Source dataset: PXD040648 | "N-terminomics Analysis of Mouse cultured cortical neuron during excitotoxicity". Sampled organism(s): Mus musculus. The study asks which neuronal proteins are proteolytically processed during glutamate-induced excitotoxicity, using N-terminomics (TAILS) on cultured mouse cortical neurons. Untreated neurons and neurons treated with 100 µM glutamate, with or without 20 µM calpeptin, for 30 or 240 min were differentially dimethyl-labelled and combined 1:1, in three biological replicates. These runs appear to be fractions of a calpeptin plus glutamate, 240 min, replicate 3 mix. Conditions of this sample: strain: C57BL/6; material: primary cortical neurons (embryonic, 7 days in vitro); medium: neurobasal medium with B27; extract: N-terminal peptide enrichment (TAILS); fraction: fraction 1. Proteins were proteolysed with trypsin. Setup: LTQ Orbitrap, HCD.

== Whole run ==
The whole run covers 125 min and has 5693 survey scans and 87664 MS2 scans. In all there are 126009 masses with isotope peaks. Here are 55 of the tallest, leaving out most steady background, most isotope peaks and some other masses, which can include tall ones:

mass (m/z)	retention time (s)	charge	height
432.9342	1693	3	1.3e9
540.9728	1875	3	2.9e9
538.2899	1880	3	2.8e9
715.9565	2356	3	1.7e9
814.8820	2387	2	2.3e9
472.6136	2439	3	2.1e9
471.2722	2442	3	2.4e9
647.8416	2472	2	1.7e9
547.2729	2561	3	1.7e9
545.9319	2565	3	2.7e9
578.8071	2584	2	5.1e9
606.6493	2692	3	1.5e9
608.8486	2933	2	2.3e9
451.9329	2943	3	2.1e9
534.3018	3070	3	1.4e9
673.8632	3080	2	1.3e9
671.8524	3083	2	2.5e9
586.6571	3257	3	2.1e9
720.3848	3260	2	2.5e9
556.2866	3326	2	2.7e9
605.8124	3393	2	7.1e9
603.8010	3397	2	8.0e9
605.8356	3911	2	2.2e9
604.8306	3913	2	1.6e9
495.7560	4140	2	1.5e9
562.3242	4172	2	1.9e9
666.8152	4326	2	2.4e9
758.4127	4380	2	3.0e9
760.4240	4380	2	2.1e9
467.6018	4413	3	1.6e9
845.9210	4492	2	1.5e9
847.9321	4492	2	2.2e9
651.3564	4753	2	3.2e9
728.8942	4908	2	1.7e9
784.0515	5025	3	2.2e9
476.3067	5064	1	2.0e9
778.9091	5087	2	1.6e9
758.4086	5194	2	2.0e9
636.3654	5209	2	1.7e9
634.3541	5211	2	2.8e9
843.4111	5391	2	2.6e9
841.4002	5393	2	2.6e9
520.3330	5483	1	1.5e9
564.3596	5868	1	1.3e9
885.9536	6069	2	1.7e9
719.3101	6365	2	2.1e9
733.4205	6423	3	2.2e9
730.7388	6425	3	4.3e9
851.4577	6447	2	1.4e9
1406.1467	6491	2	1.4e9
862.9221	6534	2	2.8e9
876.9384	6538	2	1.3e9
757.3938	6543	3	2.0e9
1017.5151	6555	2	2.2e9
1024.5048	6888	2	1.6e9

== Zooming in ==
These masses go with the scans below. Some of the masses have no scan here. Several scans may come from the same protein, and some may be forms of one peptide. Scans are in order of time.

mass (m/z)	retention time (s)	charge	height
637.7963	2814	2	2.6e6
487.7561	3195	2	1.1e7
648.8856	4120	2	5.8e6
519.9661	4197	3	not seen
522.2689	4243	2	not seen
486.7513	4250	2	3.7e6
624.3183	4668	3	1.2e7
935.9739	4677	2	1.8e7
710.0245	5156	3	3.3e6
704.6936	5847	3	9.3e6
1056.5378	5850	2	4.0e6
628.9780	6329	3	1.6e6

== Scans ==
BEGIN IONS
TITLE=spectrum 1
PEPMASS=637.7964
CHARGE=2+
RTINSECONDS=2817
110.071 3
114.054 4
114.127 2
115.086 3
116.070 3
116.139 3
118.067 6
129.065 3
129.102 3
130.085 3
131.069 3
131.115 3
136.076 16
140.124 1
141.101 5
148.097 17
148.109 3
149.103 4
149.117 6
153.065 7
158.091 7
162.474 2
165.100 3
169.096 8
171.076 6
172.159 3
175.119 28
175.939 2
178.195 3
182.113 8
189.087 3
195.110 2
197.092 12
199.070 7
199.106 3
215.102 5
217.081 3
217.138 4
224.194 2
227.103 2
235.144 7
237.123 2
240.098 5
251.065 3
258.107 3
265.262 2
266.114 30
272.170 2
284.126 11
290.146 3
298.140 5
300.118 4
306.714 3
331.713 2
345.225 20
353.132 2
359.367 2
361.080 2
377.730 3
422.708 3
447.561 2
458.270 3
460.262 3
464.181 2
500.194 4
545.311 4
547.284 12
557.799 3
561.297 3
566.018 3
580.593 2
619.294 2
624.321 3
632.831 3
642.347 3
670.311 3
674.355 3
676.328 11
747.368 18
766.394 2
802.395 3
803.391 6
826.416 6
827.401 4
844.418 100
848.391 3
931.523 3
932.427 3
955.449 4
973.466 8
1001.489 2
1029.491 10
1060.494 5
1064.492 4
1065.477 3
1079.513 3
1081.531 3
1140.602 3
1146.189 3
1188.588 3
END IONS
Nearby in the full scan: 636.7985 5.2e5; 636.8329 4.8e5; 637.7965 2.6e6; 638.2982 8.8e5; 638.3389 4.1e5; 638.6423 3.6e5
Candidates, best first: {"[Acetyl]-ATSEPAESDAVR": 0.99}
Protein: Zinc finger protein 37 (Zfp37, P17141)
Fragment ions: [(175.119, "y1"), (345.225, "y3"), (547.284, "y5"), (676.328, "y6"), (747.368, "y7"), (844.418, "y8"), (422.708, "y8 2+"), (973.466, "y9"), (1060.494, "y10"), (114.054, "b1"), (215.102, "b2"), (158.091, "y1-NH3"), (826.416, "y8-H2O"), (827.401, "y8-NH3"), (955.449, "y9-H2O"), (197.092, "b2-H2O"), (284.126, "b3-H2O"), (141.101, "int. PA-CO"), (169.096, "int. PA"), (171.076, "int. TS-H2O"), (189.087, "int. TS"), (199.070, "int. SE-H2O"), (199.106, "int. EP-CO"), (217.081, "int. SE"), (227.103, "int. EP"), (298.140, "int. EPA")]

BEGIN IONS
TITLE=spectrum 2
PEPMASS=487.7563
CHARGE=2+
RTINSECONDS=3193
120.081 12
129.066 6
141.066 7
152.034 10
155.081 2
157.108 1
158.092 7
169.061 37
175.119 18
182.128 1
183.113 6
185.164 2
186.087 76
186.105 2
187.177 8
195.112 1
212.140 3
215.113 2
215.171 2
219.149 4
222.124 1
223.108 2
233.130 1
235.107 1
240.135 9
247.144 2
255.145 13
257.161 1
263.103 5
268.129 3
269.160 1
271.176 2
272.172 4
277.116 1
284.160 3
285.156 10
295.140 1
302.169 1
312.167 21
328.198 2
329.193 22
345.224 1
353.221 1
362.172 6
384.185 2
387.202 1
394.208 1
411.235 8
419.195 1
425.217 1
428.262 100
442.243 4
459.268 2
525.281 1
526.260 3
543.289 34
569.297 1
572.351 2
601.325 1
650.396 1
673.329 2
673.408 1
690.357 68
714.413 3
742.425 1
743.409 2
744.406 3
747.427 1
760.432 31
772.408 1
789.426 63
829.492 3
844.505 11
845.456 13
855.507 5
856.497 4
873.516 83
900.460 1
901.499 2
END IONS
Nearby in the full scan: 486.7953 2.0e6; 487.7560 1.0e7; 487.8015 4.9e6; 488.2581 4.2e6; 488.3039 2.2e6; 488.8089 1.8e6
Candidates, best first: {"GQVFDVGPR": 0.99}
Protein: Mitogen-activated protein kinase 1 (Mapk1, P63085)
Fragment ions: [(175.119, "y1"), (272.172, "y2"), (329.193, "y3"), (428.262, "y4"), (543.289, "y5"), (690.357, "y6"), (789.426, "y7"), (186.087, "b2"), (285.156, "b3"), (157.108, "y1-H2O"), (255.145, "y2-NH3"), (312.167, "y3-NH3"), (411.235, "y4-NH3"), (525.281, "y5-H2O"), (526.260, "y5-NH3"), (673.329, "y6-NH3"), (900.460, "y8-NH3"), (169.061, "b2-NH3"), (268.129, "b3-NH3"), (158.092, "a2"), (257.161, "a3"), (155.081, "int. GP"), (219.149, "int. VF-CO"), (235.107, "int. FD-CO"), (247.144, "int. VF"), (263.103, "int. FD"), (362.172, "int. VFD"), (419.195, "int. FDVG"), (120.081, "immonium F")]

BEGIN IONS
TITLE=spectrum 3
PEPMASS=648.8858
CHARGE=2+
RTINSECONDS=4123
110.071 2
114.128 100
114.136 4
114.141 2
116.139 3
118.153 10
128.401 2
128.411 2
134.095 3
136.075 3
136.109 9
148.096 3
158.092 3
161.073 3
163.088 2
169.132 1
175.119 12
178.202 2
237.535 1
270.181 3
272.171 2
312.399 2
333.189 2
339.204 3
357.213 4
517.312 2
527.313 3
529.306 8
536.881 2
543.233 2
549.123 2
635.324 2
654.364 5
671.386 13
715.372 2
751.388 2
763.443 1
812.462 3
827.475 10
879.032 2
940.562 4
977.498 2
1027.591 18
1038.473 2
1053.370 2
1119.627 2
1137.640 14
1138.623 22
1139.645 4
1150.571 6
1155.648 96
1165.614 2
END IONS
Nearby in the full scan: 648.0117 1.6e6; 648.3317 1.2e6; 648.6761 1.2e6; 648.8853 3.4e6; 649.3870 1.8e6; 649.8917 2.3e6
Candidates, best first: {"[Dimethyl]-LQSLGVPVAAASR": 0.90}
Protein: Magnesium-dependent phosphatase 1 (Mdp1, Q9D967)
Fragment ions: [(175.119, "y1"), (333.189, "y3"), (671.386, "y7"), (827.475, "y9"), (940.562, "y10"), (1027.591, "y11"), (1155.648, "y12"), (270.181, "b2"), (357.213, "b3"), (158.092, "y1-NH3"), (654.364, "y7-NH3"), (1137.640, "y12-H2O"), (1138.623, "y12-NH3"), (339.204, "b3-H2O"), (114.128, "a1")]

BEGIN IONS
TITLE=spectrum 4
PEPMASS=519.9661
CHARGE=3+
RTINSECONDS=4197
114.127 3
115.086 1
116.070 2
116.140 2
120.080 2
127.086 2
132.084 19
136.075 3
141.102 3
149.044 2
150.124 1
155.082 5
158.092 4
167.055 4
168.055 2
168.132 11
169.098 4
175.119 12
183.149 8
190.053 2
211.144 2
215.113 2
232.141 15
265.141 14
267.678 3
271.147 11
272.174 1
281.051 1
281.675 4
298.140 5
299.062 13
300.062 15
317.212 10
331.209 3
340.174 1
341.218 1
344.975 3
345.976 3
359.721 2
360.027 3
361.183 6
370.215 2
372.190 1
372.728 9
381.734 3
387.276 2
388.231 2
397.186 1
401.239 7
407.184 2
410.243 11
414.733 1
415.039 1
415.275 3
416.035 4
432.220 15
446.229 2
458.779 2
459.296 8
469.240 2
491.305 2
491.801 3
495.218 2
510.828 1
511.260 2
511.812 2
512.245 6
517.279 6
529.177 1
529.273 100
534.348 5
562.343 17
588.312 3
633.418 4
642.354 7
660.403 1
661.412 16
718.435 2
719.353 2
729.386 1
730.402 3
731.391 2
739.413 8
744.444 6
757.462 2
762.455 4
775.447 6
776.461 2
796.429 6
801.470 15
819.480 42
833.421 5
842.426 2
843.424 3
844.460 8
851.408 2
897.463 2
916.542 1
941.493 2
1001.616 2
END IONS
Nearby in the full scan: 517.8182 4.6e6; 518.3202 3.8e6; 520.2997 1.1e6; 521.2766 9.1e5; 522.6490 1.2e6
Candidates, best first: {"[Dimethyl]-MK[Dimethyl]VFVTGPLPAEGR": 0.90}
Protein: Glyoxylate reductase/hydroxypyruvate reductase (Grhpr, Q91Z53)
Fragment ions: [(175.119, "y1"), (232.141, "y2"), (361.183, "y3"), (432.220, "y4"), (529.273, "y5"), (265.141, "y5 2+"), (642.354, "y6"), (739.413, "y7"), (796.429, "y8"), (415.275, "b3"), (562.343, "b4"), (281.675, "b4 2+"), (661.412, "b5"), (331.209, "b5 2+"), (762.455, "b6"), (381.734, "b6 2+"), (819.480, "b7"), (410.243, "b7 2+"), (916.542, "b8"), (158.092, "y1-NH3"), (215.113, "y2-NH3"), (511.260, "y5-H2O"), (512.245, "y5-NH3"), (744.444, "b6-H2O"), (372.728, "b6-H2O 2+"), (801.470, "b7-H2O"), (401.239, "b7-H2O 2+"), (132.084, "a1"), (387.276, "a3"), (534.348, "a4"), (633.418, "a5"), (127.086, "int. GP-CO"), (141.102, "int. PA-CO"), (155.082, "int. GP"), (169.098, "int. PA"), (183.149, "int. PL-CO"), (211.144, "int. PL"), (298.140, "int. PAE"), (120.080, "immonium F")]

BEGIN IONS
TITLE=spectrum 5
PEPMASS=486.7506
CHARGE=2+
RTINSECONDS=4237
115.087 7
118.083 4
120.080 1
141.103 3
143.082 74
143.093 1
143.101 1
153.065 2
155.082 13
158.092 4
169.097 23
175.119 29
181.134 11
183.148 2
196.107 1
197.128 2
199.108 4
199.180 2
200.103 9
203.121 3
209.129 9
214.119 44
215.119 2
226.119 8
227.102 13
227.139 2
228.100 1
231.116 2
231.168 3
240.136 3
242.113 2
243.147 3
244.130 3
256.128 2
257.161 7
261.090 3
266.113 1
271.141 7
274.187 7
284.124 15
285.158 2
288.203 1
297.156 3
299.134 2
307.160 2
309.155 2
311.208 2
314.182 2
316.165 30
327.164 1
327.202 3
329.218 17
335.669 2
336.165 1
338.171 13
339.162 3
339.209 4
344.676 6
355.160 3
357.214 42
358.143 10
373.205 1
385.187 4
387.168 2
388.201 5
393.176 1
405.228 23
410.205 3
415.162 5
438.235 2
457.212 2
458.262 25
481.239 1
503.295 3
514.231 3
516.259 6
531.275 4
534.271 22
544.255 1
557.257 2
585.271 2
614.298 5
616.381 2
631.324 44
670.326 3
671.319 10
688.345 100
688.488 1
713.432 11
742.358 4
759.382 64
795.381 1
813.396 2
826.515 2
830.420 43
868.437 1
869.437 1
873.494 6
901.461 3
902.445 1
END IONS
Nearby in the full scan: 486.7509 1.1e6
Candidates, best first: {"AAAAGPEMVR": 0.99}
Protein: Mitogen-activated protein kinase 1 (Mapk1, P63085)
Fragment ions: [(175.119, "y1"), (274.187, "y2"), (405.228, "y3"), (534.271, "y4"), (631.324, "y5"), (316.165, "y5 2+"), (688.345, "y6"), (344.676, "y6 2+"), (759.382, "y7"), (830.420, "y8"), (901.461, "y9"), (143.082, "b2"), (214.119, "b3"), (285.158, "b4"), (158.092, "y1-NH3"), (257.161, "y2-NH3"), (388.201, "y3-NH3"), (516.259, "y4-H2O"), (614.298, "y5-NH3"), (307.160, "y5-H2O 2+"), (671.319, "y6-NH3"), (335.669, "y6-H2O 2+"), (336.165, "y6-NH3 2+"), (742.358, "y7-NH3"), (813.396, "y8-NH3"), (196.107, "b3-H2O"), (115.087, "a2"), (155.082, "int. GP"), (199.108, "int. PE-CO"), (200.103, "int. AAG"), (203.121, "int. MV-CO"), (226.119, "int. AGP"), (227.102, "int. PE"), (231.116, "int. MV"), (261.090, "int. EM"), (266.113, "int. GPE-H2O"), (271.141, "int. AAAG"), (284.124, "int. GPE"), (297.156, "int. AAGP"), (355.160, "int. AGPE"), (358.143, "int. PEM"), (415.162, "int. GPEM"), (457.212, "int. PEMV")]

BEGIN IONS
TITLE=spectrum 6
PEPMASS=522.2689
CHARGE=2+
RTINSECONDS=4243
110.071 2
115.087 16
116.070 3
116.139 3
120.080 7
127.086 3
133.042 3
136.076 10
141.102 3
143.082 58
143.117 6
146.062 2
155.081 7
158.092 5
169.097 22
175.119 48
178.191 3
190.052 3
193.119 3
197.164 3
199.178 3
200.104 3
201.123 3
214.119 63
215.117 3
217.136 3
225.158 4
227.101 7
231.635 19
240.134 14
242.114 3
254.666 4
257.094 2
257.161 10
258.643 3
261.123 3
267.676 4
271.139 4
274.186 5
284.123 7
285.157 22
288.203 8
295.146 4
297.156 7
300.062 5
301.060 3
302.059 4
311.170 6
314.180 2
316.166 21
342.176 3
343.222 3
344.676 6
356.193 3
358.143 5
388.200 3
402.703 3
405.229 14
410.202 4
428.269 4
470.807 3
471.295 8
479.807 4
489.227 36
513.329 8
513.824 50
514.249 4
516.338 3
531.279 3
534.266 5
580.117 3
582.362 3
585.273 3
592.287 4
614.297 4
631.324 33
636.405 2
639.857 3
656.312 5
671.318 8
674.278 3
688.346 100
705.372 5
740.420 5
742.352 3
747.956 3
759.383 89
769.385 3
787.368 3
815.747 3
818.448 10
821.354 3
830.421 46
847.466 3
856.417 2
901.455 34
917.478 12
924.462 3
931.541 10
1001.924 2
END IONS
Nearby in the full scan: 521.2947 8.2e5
Relative to scan 5, this peptide measures about 71.04 Da heavier. Shared peaks include scan 5's y4, y5, y5 2+, y6, y6 2+, y7, y8 and y9.
Candidates, best first: {"AAAAAGPEMVR": 0.99}
Protein: Mitogen-activated protein kinase 1 (Mapk1, P63085)
Fragment ions: [(175.119, "y1"), (274.186, "y2"), (405.229, "y3"), (534.266, "y4"), (631.324, "y5"), (316.166, "y5 2+"), (688.346, "y6"), (344.676, "y6 2+"), (759.383, "y7"), (830.421, "y8"), (901.455, "y9"), (143.082, "b2"), (214.119, "b3"), (285.157, "b4"), (356.193, "b5"), (158.092, "y1-NH3"), (257.161, "y2-NH3"), (388.200, "y3-NH3"), (614.297, "y5-NH3"), (671.318, "y6-NH3"), (742.352, "y7-NH3"), (115.087, "a2"), (127.086, "int. GP-CO"), (155.081, "int. GP"), (200.104, "int. AAG"), (227.101, "int. PE"), (271.139, "int. AAAG"), (284.123, "int. GPE"), (297.156, "int. AAGP"), (358.143, "int. PEM")]

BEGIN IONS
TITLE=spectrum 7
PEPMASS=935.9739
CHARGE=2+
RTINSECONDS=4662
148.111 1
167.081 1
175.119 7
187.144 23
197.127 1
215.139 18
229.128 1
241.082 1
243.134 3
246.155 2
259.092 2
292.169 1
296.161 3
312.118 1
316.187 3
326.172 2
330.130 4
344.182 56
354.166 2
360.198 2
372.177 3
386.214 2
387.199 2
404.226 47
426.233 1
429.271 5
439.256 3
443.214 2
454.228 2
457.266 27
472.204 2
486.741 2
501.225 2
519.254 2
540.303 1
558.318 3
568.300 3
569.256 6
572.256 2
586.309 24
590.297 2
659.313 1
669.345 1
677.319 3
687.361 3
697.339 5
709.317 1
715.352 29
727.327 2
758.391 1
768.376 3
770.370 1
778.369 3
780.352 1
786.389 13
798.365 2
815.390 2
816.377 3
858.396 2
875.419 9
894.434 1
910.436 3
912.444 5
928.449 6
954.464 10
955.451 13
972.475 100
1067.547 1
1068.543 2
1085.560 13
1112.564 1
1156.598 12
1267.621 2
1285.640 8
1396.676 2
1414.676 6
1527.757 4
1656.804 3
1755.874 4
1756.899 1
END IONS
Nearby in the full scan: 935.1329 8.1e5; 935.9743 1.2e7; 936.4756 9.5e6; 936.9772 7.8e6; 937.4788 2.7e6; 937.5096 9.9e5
Candidates, best first: {"[Dimethyl]-SVELEEALPPTSADGTAR": 0.90}
Protein: H1.10 linker histone (H1f10, A0A991ENW0)
Fragment ions: [(175.119, "y1"), (246.155, "y2"), (404.226, "y4"), (519.254, "y5"), (677.319, "y7"), (778.369, "y8"), (875.419, "y9"), (972.475, "y10"), (486.741, "y10 2+"), (1085.560, "y11"), (1156.598, "y12"), (1285.640, "y13"), (1414.676, "y14"), (1527.757, "y15"), (1656.804, "y16"), (1755.874, "y17"), (215.139, "b2"), (344.182, "b3"), (457.266, "b4"), (586.309, "b5"), (715.352, "b6"), (786.389, "b7"), (229.128, "y2-NH3"), (386.214, "y4-H2O"), (387.199, "y4-NH3"), (659.313, "y7-H2O"), (858.396, "y9-NH3"), (954.464, "y10-H2O"), (955.451, "y10-NH3"), (1067.547, "y11-H2O"), (1068.543, "y11-NH3"), (1267.621, "y13-H2O"), (1396.676, "y14-H2O"), (197.127, "b2-H2O"), (326.172, "b3-H2O"), (439.256, "b4-H2O"), (568.300, "b5-H2O"), (697.339, "b6-H2O"), (768.376, "b7-H2O"), (187.144, "a2"), (316.187, "a3"), (429.271, "a4"), (558.318, "a5"), (687.361, "a6"), (758.391, "a7"), (241.082, "int. EE-H2O"), (243.134, "int. EL"), (259.092, "int. EE"), (296.161, "int. PPT"), (312.118, "int. EEA-H2O"), (330.130, "int. EEA"), (354.166, "int. ELE-H2O"), (372.177, "int. ELE"), (443.214, "int. LEEA"), (454.228, "int. PPTSA"), (472.204, "int. PTSAD"), (569.256, "int. PPTSAD")]

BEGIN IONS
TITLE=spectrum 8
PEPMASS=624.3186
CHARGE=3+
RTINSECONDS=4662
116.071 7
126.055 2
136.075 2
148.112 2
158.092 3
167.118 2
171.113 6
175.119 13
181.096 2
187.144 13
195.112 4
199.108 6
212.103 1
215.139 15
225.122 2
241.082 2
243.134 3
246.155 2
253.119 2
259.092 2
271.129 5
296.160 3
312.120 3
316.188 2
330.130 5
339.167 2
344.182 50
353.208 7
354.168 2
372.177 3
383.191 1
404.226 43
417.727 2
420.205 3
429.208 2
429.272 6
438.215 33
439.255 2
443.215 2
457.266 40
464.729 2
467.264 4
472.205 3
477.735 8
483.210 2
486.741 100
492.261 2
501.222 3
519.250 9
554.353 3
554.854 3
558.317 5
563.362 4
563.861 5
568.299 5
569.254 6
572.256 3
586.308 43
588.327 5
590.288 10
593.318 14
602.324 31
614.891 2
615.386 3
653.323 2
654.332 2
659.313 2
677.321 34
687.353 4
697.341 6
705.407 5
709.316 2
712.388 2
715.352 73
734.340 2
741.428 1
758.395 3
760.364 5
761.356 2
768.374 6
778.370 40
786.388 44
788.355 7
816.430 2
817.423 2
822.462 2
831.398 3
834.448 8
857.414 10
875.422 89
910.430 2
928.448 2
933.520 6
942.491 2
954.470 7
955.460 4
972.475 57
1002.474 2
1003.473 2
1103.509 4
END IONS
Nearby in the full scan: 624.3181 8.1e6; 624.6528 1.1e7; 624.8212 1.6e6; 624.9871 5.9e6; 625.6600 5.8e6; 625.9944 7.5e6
Same neutral mass as scan 7, at another charge and at about the same time. The peaks in common include scan 7's y2, y4, y5, y7, y8, y9, y10 and y10 2+.
Candidates, best first: {"[Dimethyl]-SVELEEALPPTSADGTAR": 0.90}
Protein: H1.10 linker histone (H1f10, A0A991ENW0)
Fragment ions: [(175.119, "y1"), (246.155, "y2"), (404.226, "y4"), (519.250, "y5"), (590.288, "y6"), (677.321, "y7"), (339.167, "y7 2+"), (778.370, "y8"), (875.422, "y9"), (438.215, "y9 2+"), (972.475, "y10"), (486.741, "y10 2+"), (116.071, "b1"), (215.139, "b2"), (344.182, "b3"), (457.266, "b4"), (586.308, "b5"), (715.352, "b6"), (786.388, "b7"), (158.092, "y1-NH3"), (659.313, "y7-H2O"), (760.364, "y8-H2O"), (857.414, "y9-H2O"), (429.208, "y9-H2O 2+"), (954.470, "y10-H2O"), (477.735, "y10-H2O 2+"), (439.255, "b4-H2O"), (568.299, "b5-H2O"), (697.341, "b6-H2O"), (768.374, "b7-H2O"), (187.144, "a2"), (316.188, "a3"), (429.272, "a4"), (558.317, "a5"), (687.353, "a6"), (758.395, "a7"), (167.118, "int. PP-CO"), (171.113, "int. PT-CO"), (181.096, "int. PT-H2O"), (195.112, "int. PP"), (199.108, "int. PT"), (225.122, "int. EL-H2O"), (241.082, "int. EE-H2O"), (243.134, "int. EL"), (259.092, "int. EE"), (296.160, "int. PPT"), (312.120, "int. EEA-H2O"), (330.130, "int. EEA"), (354.168, "int. ELE-H2O"), (372.177, "int. ELE"), (383.191, "int. PPTS"), (443.215, "int. LEEA"), (472.205, "int. PTSAD"), (501.222, "int. ELEE"), (569.254, "int. PPTSAD")]

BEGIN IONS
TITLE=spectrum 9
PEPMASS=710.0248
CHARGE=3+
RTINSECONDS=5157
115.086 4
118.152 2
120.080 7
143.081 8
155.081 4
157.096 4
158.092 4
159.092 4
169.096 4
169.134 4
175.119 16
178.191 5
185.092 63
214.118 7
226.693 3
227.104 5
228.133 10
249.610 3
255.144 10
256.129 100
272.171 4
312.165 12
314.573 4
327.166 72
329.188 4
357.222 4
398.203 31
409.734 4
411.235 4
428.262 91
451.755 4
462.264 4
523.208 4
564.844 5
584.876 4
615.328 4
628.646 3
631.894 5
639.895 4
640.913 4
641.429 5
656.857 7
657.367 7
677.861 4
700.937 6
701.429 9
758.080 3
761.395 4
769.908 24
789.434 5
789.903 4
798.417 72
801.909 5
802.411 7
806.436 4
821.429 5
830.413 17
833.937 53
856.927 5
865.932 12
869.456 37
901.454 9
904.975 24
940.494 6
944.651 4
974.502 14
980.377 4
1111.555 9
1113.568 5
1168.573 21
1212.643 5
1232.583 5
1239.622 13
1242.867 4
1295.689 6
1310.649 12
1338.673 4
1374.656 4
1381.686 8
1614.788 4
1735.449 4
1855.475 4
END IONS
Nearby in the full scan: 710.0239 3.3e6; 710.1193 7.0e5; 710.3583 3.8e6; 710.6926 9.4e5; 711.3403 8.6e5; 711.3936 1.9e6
Against scan 2, this peptide measures about 1153.55 Da heavier. The peaks in common include scan 2's y1, y2, y3, y4 and y7.
Candidates, best first: {"[Acetyl]-AAAAAAGPEM[Oxidation]VRGQVFDVGPR": 0.98}
Protein: Mitogen-activated protein kinase 1 (Mapk1, P63085)
Fragment ions: [(175.119, "y1"), (272.171, "y2"), (329.188, "y3"), (428.262, "y4"), (789.434, "y7"), (974.502, "y9"), (801.909, "y14 2+"), (830.413, "y15 2+"), (865.932, "y16 2+"), (901.454, "y17 2+"), (185.092, "b2"), (256.129, "b3"), (327.166, "b4"), (398.203, "b5"), (158.092, "y1-NH3"), (255.144, "y2-NH3"), (312.165, "y3-NH3"), (411.235, "y4-NH3"), (1113.568, "y10-NH3"), (1212.643, "y11-NH3"), (769.908, "y14-CH4SO 2+"), (798.417, "y15-CH4SO 2+"), (833.937, "y16-CH4SO 2+"), (856.927, "y16-H2O 2+"), (869.456, "y17-CH4SO 2+"), (157.096, "a2"), (228.133, "a3"), (115.086, "int. AA-CO"), (143.081, "int. AA"), (155.081, "int. GP"), (214.118, "int. AAA"), (227.104, "int. PE"), (120.080, "immonium F"), (802.411, "y14 2+ M+1")]

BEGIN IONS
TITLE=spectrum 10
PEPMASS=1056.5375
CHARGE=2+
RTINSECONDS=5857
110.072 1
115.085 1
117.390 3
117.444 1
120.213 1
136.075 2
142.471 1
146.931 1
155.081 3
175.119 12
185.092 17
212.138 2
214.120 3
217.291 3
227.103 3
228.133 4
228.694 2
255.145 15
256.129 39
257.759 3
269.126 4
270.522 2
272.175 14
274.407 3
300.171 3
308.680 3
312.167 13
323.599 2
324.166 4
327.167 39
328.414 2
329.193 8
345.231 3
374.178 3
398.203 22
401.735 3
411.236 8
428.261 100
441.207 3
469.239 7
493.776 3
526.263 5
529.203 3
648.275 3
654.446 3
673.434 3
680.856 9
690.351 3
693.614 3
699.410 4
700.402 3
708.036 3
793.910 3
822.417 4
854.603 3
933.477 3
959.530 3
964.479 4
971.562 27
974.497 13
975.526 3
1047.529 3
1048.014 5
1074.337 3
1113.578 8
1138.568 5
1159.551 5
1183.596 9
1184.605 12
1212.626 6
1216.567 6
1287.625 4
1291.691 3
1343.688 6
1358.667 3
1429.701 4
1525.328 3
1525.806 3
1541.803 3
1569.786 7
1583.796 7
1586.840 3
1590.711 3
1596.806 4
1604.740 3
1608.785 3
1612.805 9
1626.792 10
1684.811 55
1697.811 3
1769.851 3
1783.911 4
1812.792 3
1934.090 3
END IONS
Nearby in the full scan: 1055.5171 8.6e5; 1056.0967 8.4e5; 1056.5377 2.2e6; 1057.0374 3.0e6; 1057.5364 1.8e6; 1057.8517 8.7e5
Compared with scan 9, the neutral mass is about 15.99 Da lighter. The peaks in common include that scan's b3, b4, b5, y1, y2, y3, y4 and y9. Shifted by that mass, divided by the ion's charge: scan 9's y14 2+ to 793.910, y15 2+ to 822.417.
Candidates, best first: {"[Acetyl]-AAAAAAGPEMVRGQVFDVGPR": 0.99}
Protein: Mitogen-activated protein kinase 1 (Mapk1, P63085)
Fragment ions: [(175.119, "y1"), (272.175, "y2"), (329.193, "y3"), (428.261, "y4"), (690.351, "y6"), (974.497, "y9"), (680.856, "y12 2+"), (793.910, "y14 2+"), (822.417, "y15 2+"), (185.092, "b2"), (256.129, "b3"), (327.167, "b4"), (398.203, "b5"), (469.239, "b6"), (526.263, "b7"), (1138.568, "b12"), (1569.786, "b16"), (1684.811, "b17"), (255.145, "y2-NH3"), (312.167, "y3-NH3"), (411.236, "y4-NH3"), (1113.578, "y10-NH3"), (1343.688, "y12-NH3"), (1626.792, "y15-NH3"), (228.133, "a3"), (1047.529, "prec-H2O 2+"), (1048.014, "prec-NH3 2+"), (155.081, "int. GP"), (214.120, "int. AAA"), (227.103, "int. PE")]

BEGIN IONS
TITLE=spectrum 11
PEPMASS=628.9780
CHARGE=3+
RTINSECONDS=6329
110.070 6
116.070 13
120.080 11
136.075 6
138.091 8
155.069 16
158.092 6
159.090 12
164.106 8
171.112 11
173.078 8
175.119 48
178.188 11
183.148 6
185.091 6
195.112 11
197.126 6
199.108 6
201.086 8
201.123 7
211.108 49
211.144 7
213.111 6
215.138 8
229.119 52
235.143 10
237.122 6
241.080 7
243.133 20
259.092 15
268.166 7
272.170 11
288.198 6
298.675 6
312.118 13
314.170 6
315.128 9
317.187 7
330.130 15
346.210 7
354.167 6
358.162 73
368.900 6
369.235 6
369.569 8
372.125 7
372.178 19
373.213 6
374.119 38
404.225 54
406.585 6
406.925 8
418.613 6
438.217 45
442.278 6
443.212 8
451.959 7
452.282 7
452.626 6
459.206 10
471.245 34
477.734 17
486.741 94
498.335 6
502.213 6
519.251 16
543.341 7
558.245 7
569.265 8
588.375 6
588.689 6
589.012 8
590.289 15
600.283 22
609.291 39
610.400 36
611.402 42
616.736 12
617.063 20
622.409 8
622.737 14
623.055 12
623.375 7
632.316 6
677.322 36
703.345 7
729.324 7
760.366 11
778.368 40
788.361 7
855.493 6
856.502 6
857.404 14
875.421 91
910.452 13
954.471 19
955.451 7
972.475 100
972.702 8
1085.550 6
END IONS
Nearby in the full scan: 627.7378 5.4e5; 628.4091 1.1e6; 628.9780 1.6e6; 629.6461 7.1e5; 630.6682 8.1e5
Compared with scan 8, the neutral mass is about 13.98 Da heavier. The peaks in common include scan 8's y5, y6, y7, y8, y9, y9 2+, y10 and y10 2+. Moved by the same mass: scan 8's b2 to 229.119, b3 to 358.162, b4 to 471.245, b5 to 600.283, b6 to 729.324.
Candidates, best first: {"[Acetyl]-SVELEEALPPTSADGTAR": 0.99}
Protein: H1.10 linker histone (H1f10, A0A991ENW0)
Fragment ions: [(175.119, "y1"), (404.225, "y4"), (519.251, "y5"), (590.289, "y6"), (677.322, "y7"), (778.368, "y8"), (875.421, "y9"), (438.217, "y9 2+"), (972.475, "y10"), (486.741, "y10 2+"), (1085.550, "y11"), (229.119, "b2"), (358.162, "b3"), (471.245, "b4"), (600.283, "b5"), (729.324, "b6"), (158.092, "y1-NH3"), (760.366, "y8-H2O"), (857.404, "y9-H2O"), (954.471, "y10-H2O"), (955.451, "y10-NH3"), (477.734, "y10-H2O 2+"), (211.108, "b2-H2O"), (201.123, "a2"), (171.112, "int. PT-CO"), (183.148, "int. LP-CO"), (195.112, "int. PP"), (199.108, "int. PT"), (201.086, "int. EA"), (211.144, "int. LP"), (215.138, "int. EL-CO"), (241.080, "int. EE-H2O"), (243.133, "int. EL"), (259.092, "int. EE"), (312.118, "int. EEA-H2O"), (314.170, "int. EAL"), (330.130, "int. EEA"), (354.167, "int. ELE-H2O"), (372.178, "int. ELE"), (443.212, "int. LEEA")]

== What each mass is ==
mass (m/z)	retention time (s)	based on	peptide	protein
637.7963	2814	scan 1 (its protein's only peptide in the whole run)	[Acetyl]-ATSEPAESDAVR	Zfp37 (rests on one peptide)
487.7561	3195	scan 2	GQVFDVGPR	Mapk1
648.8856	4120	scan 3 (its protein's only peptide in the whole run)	[Dimethyl]-LQSLGVPVAAASR	Mdp1 (rests on one peptide)
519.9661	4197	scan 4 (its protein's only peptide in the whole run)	[Dimethyl]-MK[Dimethyl]VFVTGPLPAEGR	Grhpr (rests on one peptide)
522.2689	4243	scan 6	AAAAAGPEMVR	Mapk1
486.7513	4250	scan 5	AAAAGPEMVR	Mapk1
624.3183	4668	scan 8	[Dimethyl]-SVELEEALPPTSADGTAR	H1f10
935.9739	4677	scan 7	[Dimethyl]-SVELEEALPPTSADGTAR	H1f10
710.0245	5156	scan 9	[Acetyl]-AAAAAAGPEM[Oxidation]VRGQVFDVGPR	Mapk1
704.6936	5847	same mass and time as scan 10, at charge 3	[Acetyl]-AAAAAAGPEMVRGQVFDVGPR	Mapk1
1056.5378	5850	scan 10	[Acetyl]-AAAAAAGPEMVRGQVFDVGPR	Mapk1
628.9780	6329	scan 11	[Acetyl]-SVELEEALPPTSADGTAR	H1f10

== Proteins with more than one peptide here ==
- Scans 2, 5, 6, 9 and 10: 4 peptides of Mitogen-activated protein kinase 1 (Mapk1, P63085). These scans cover residues 2-22 of its 358 residues.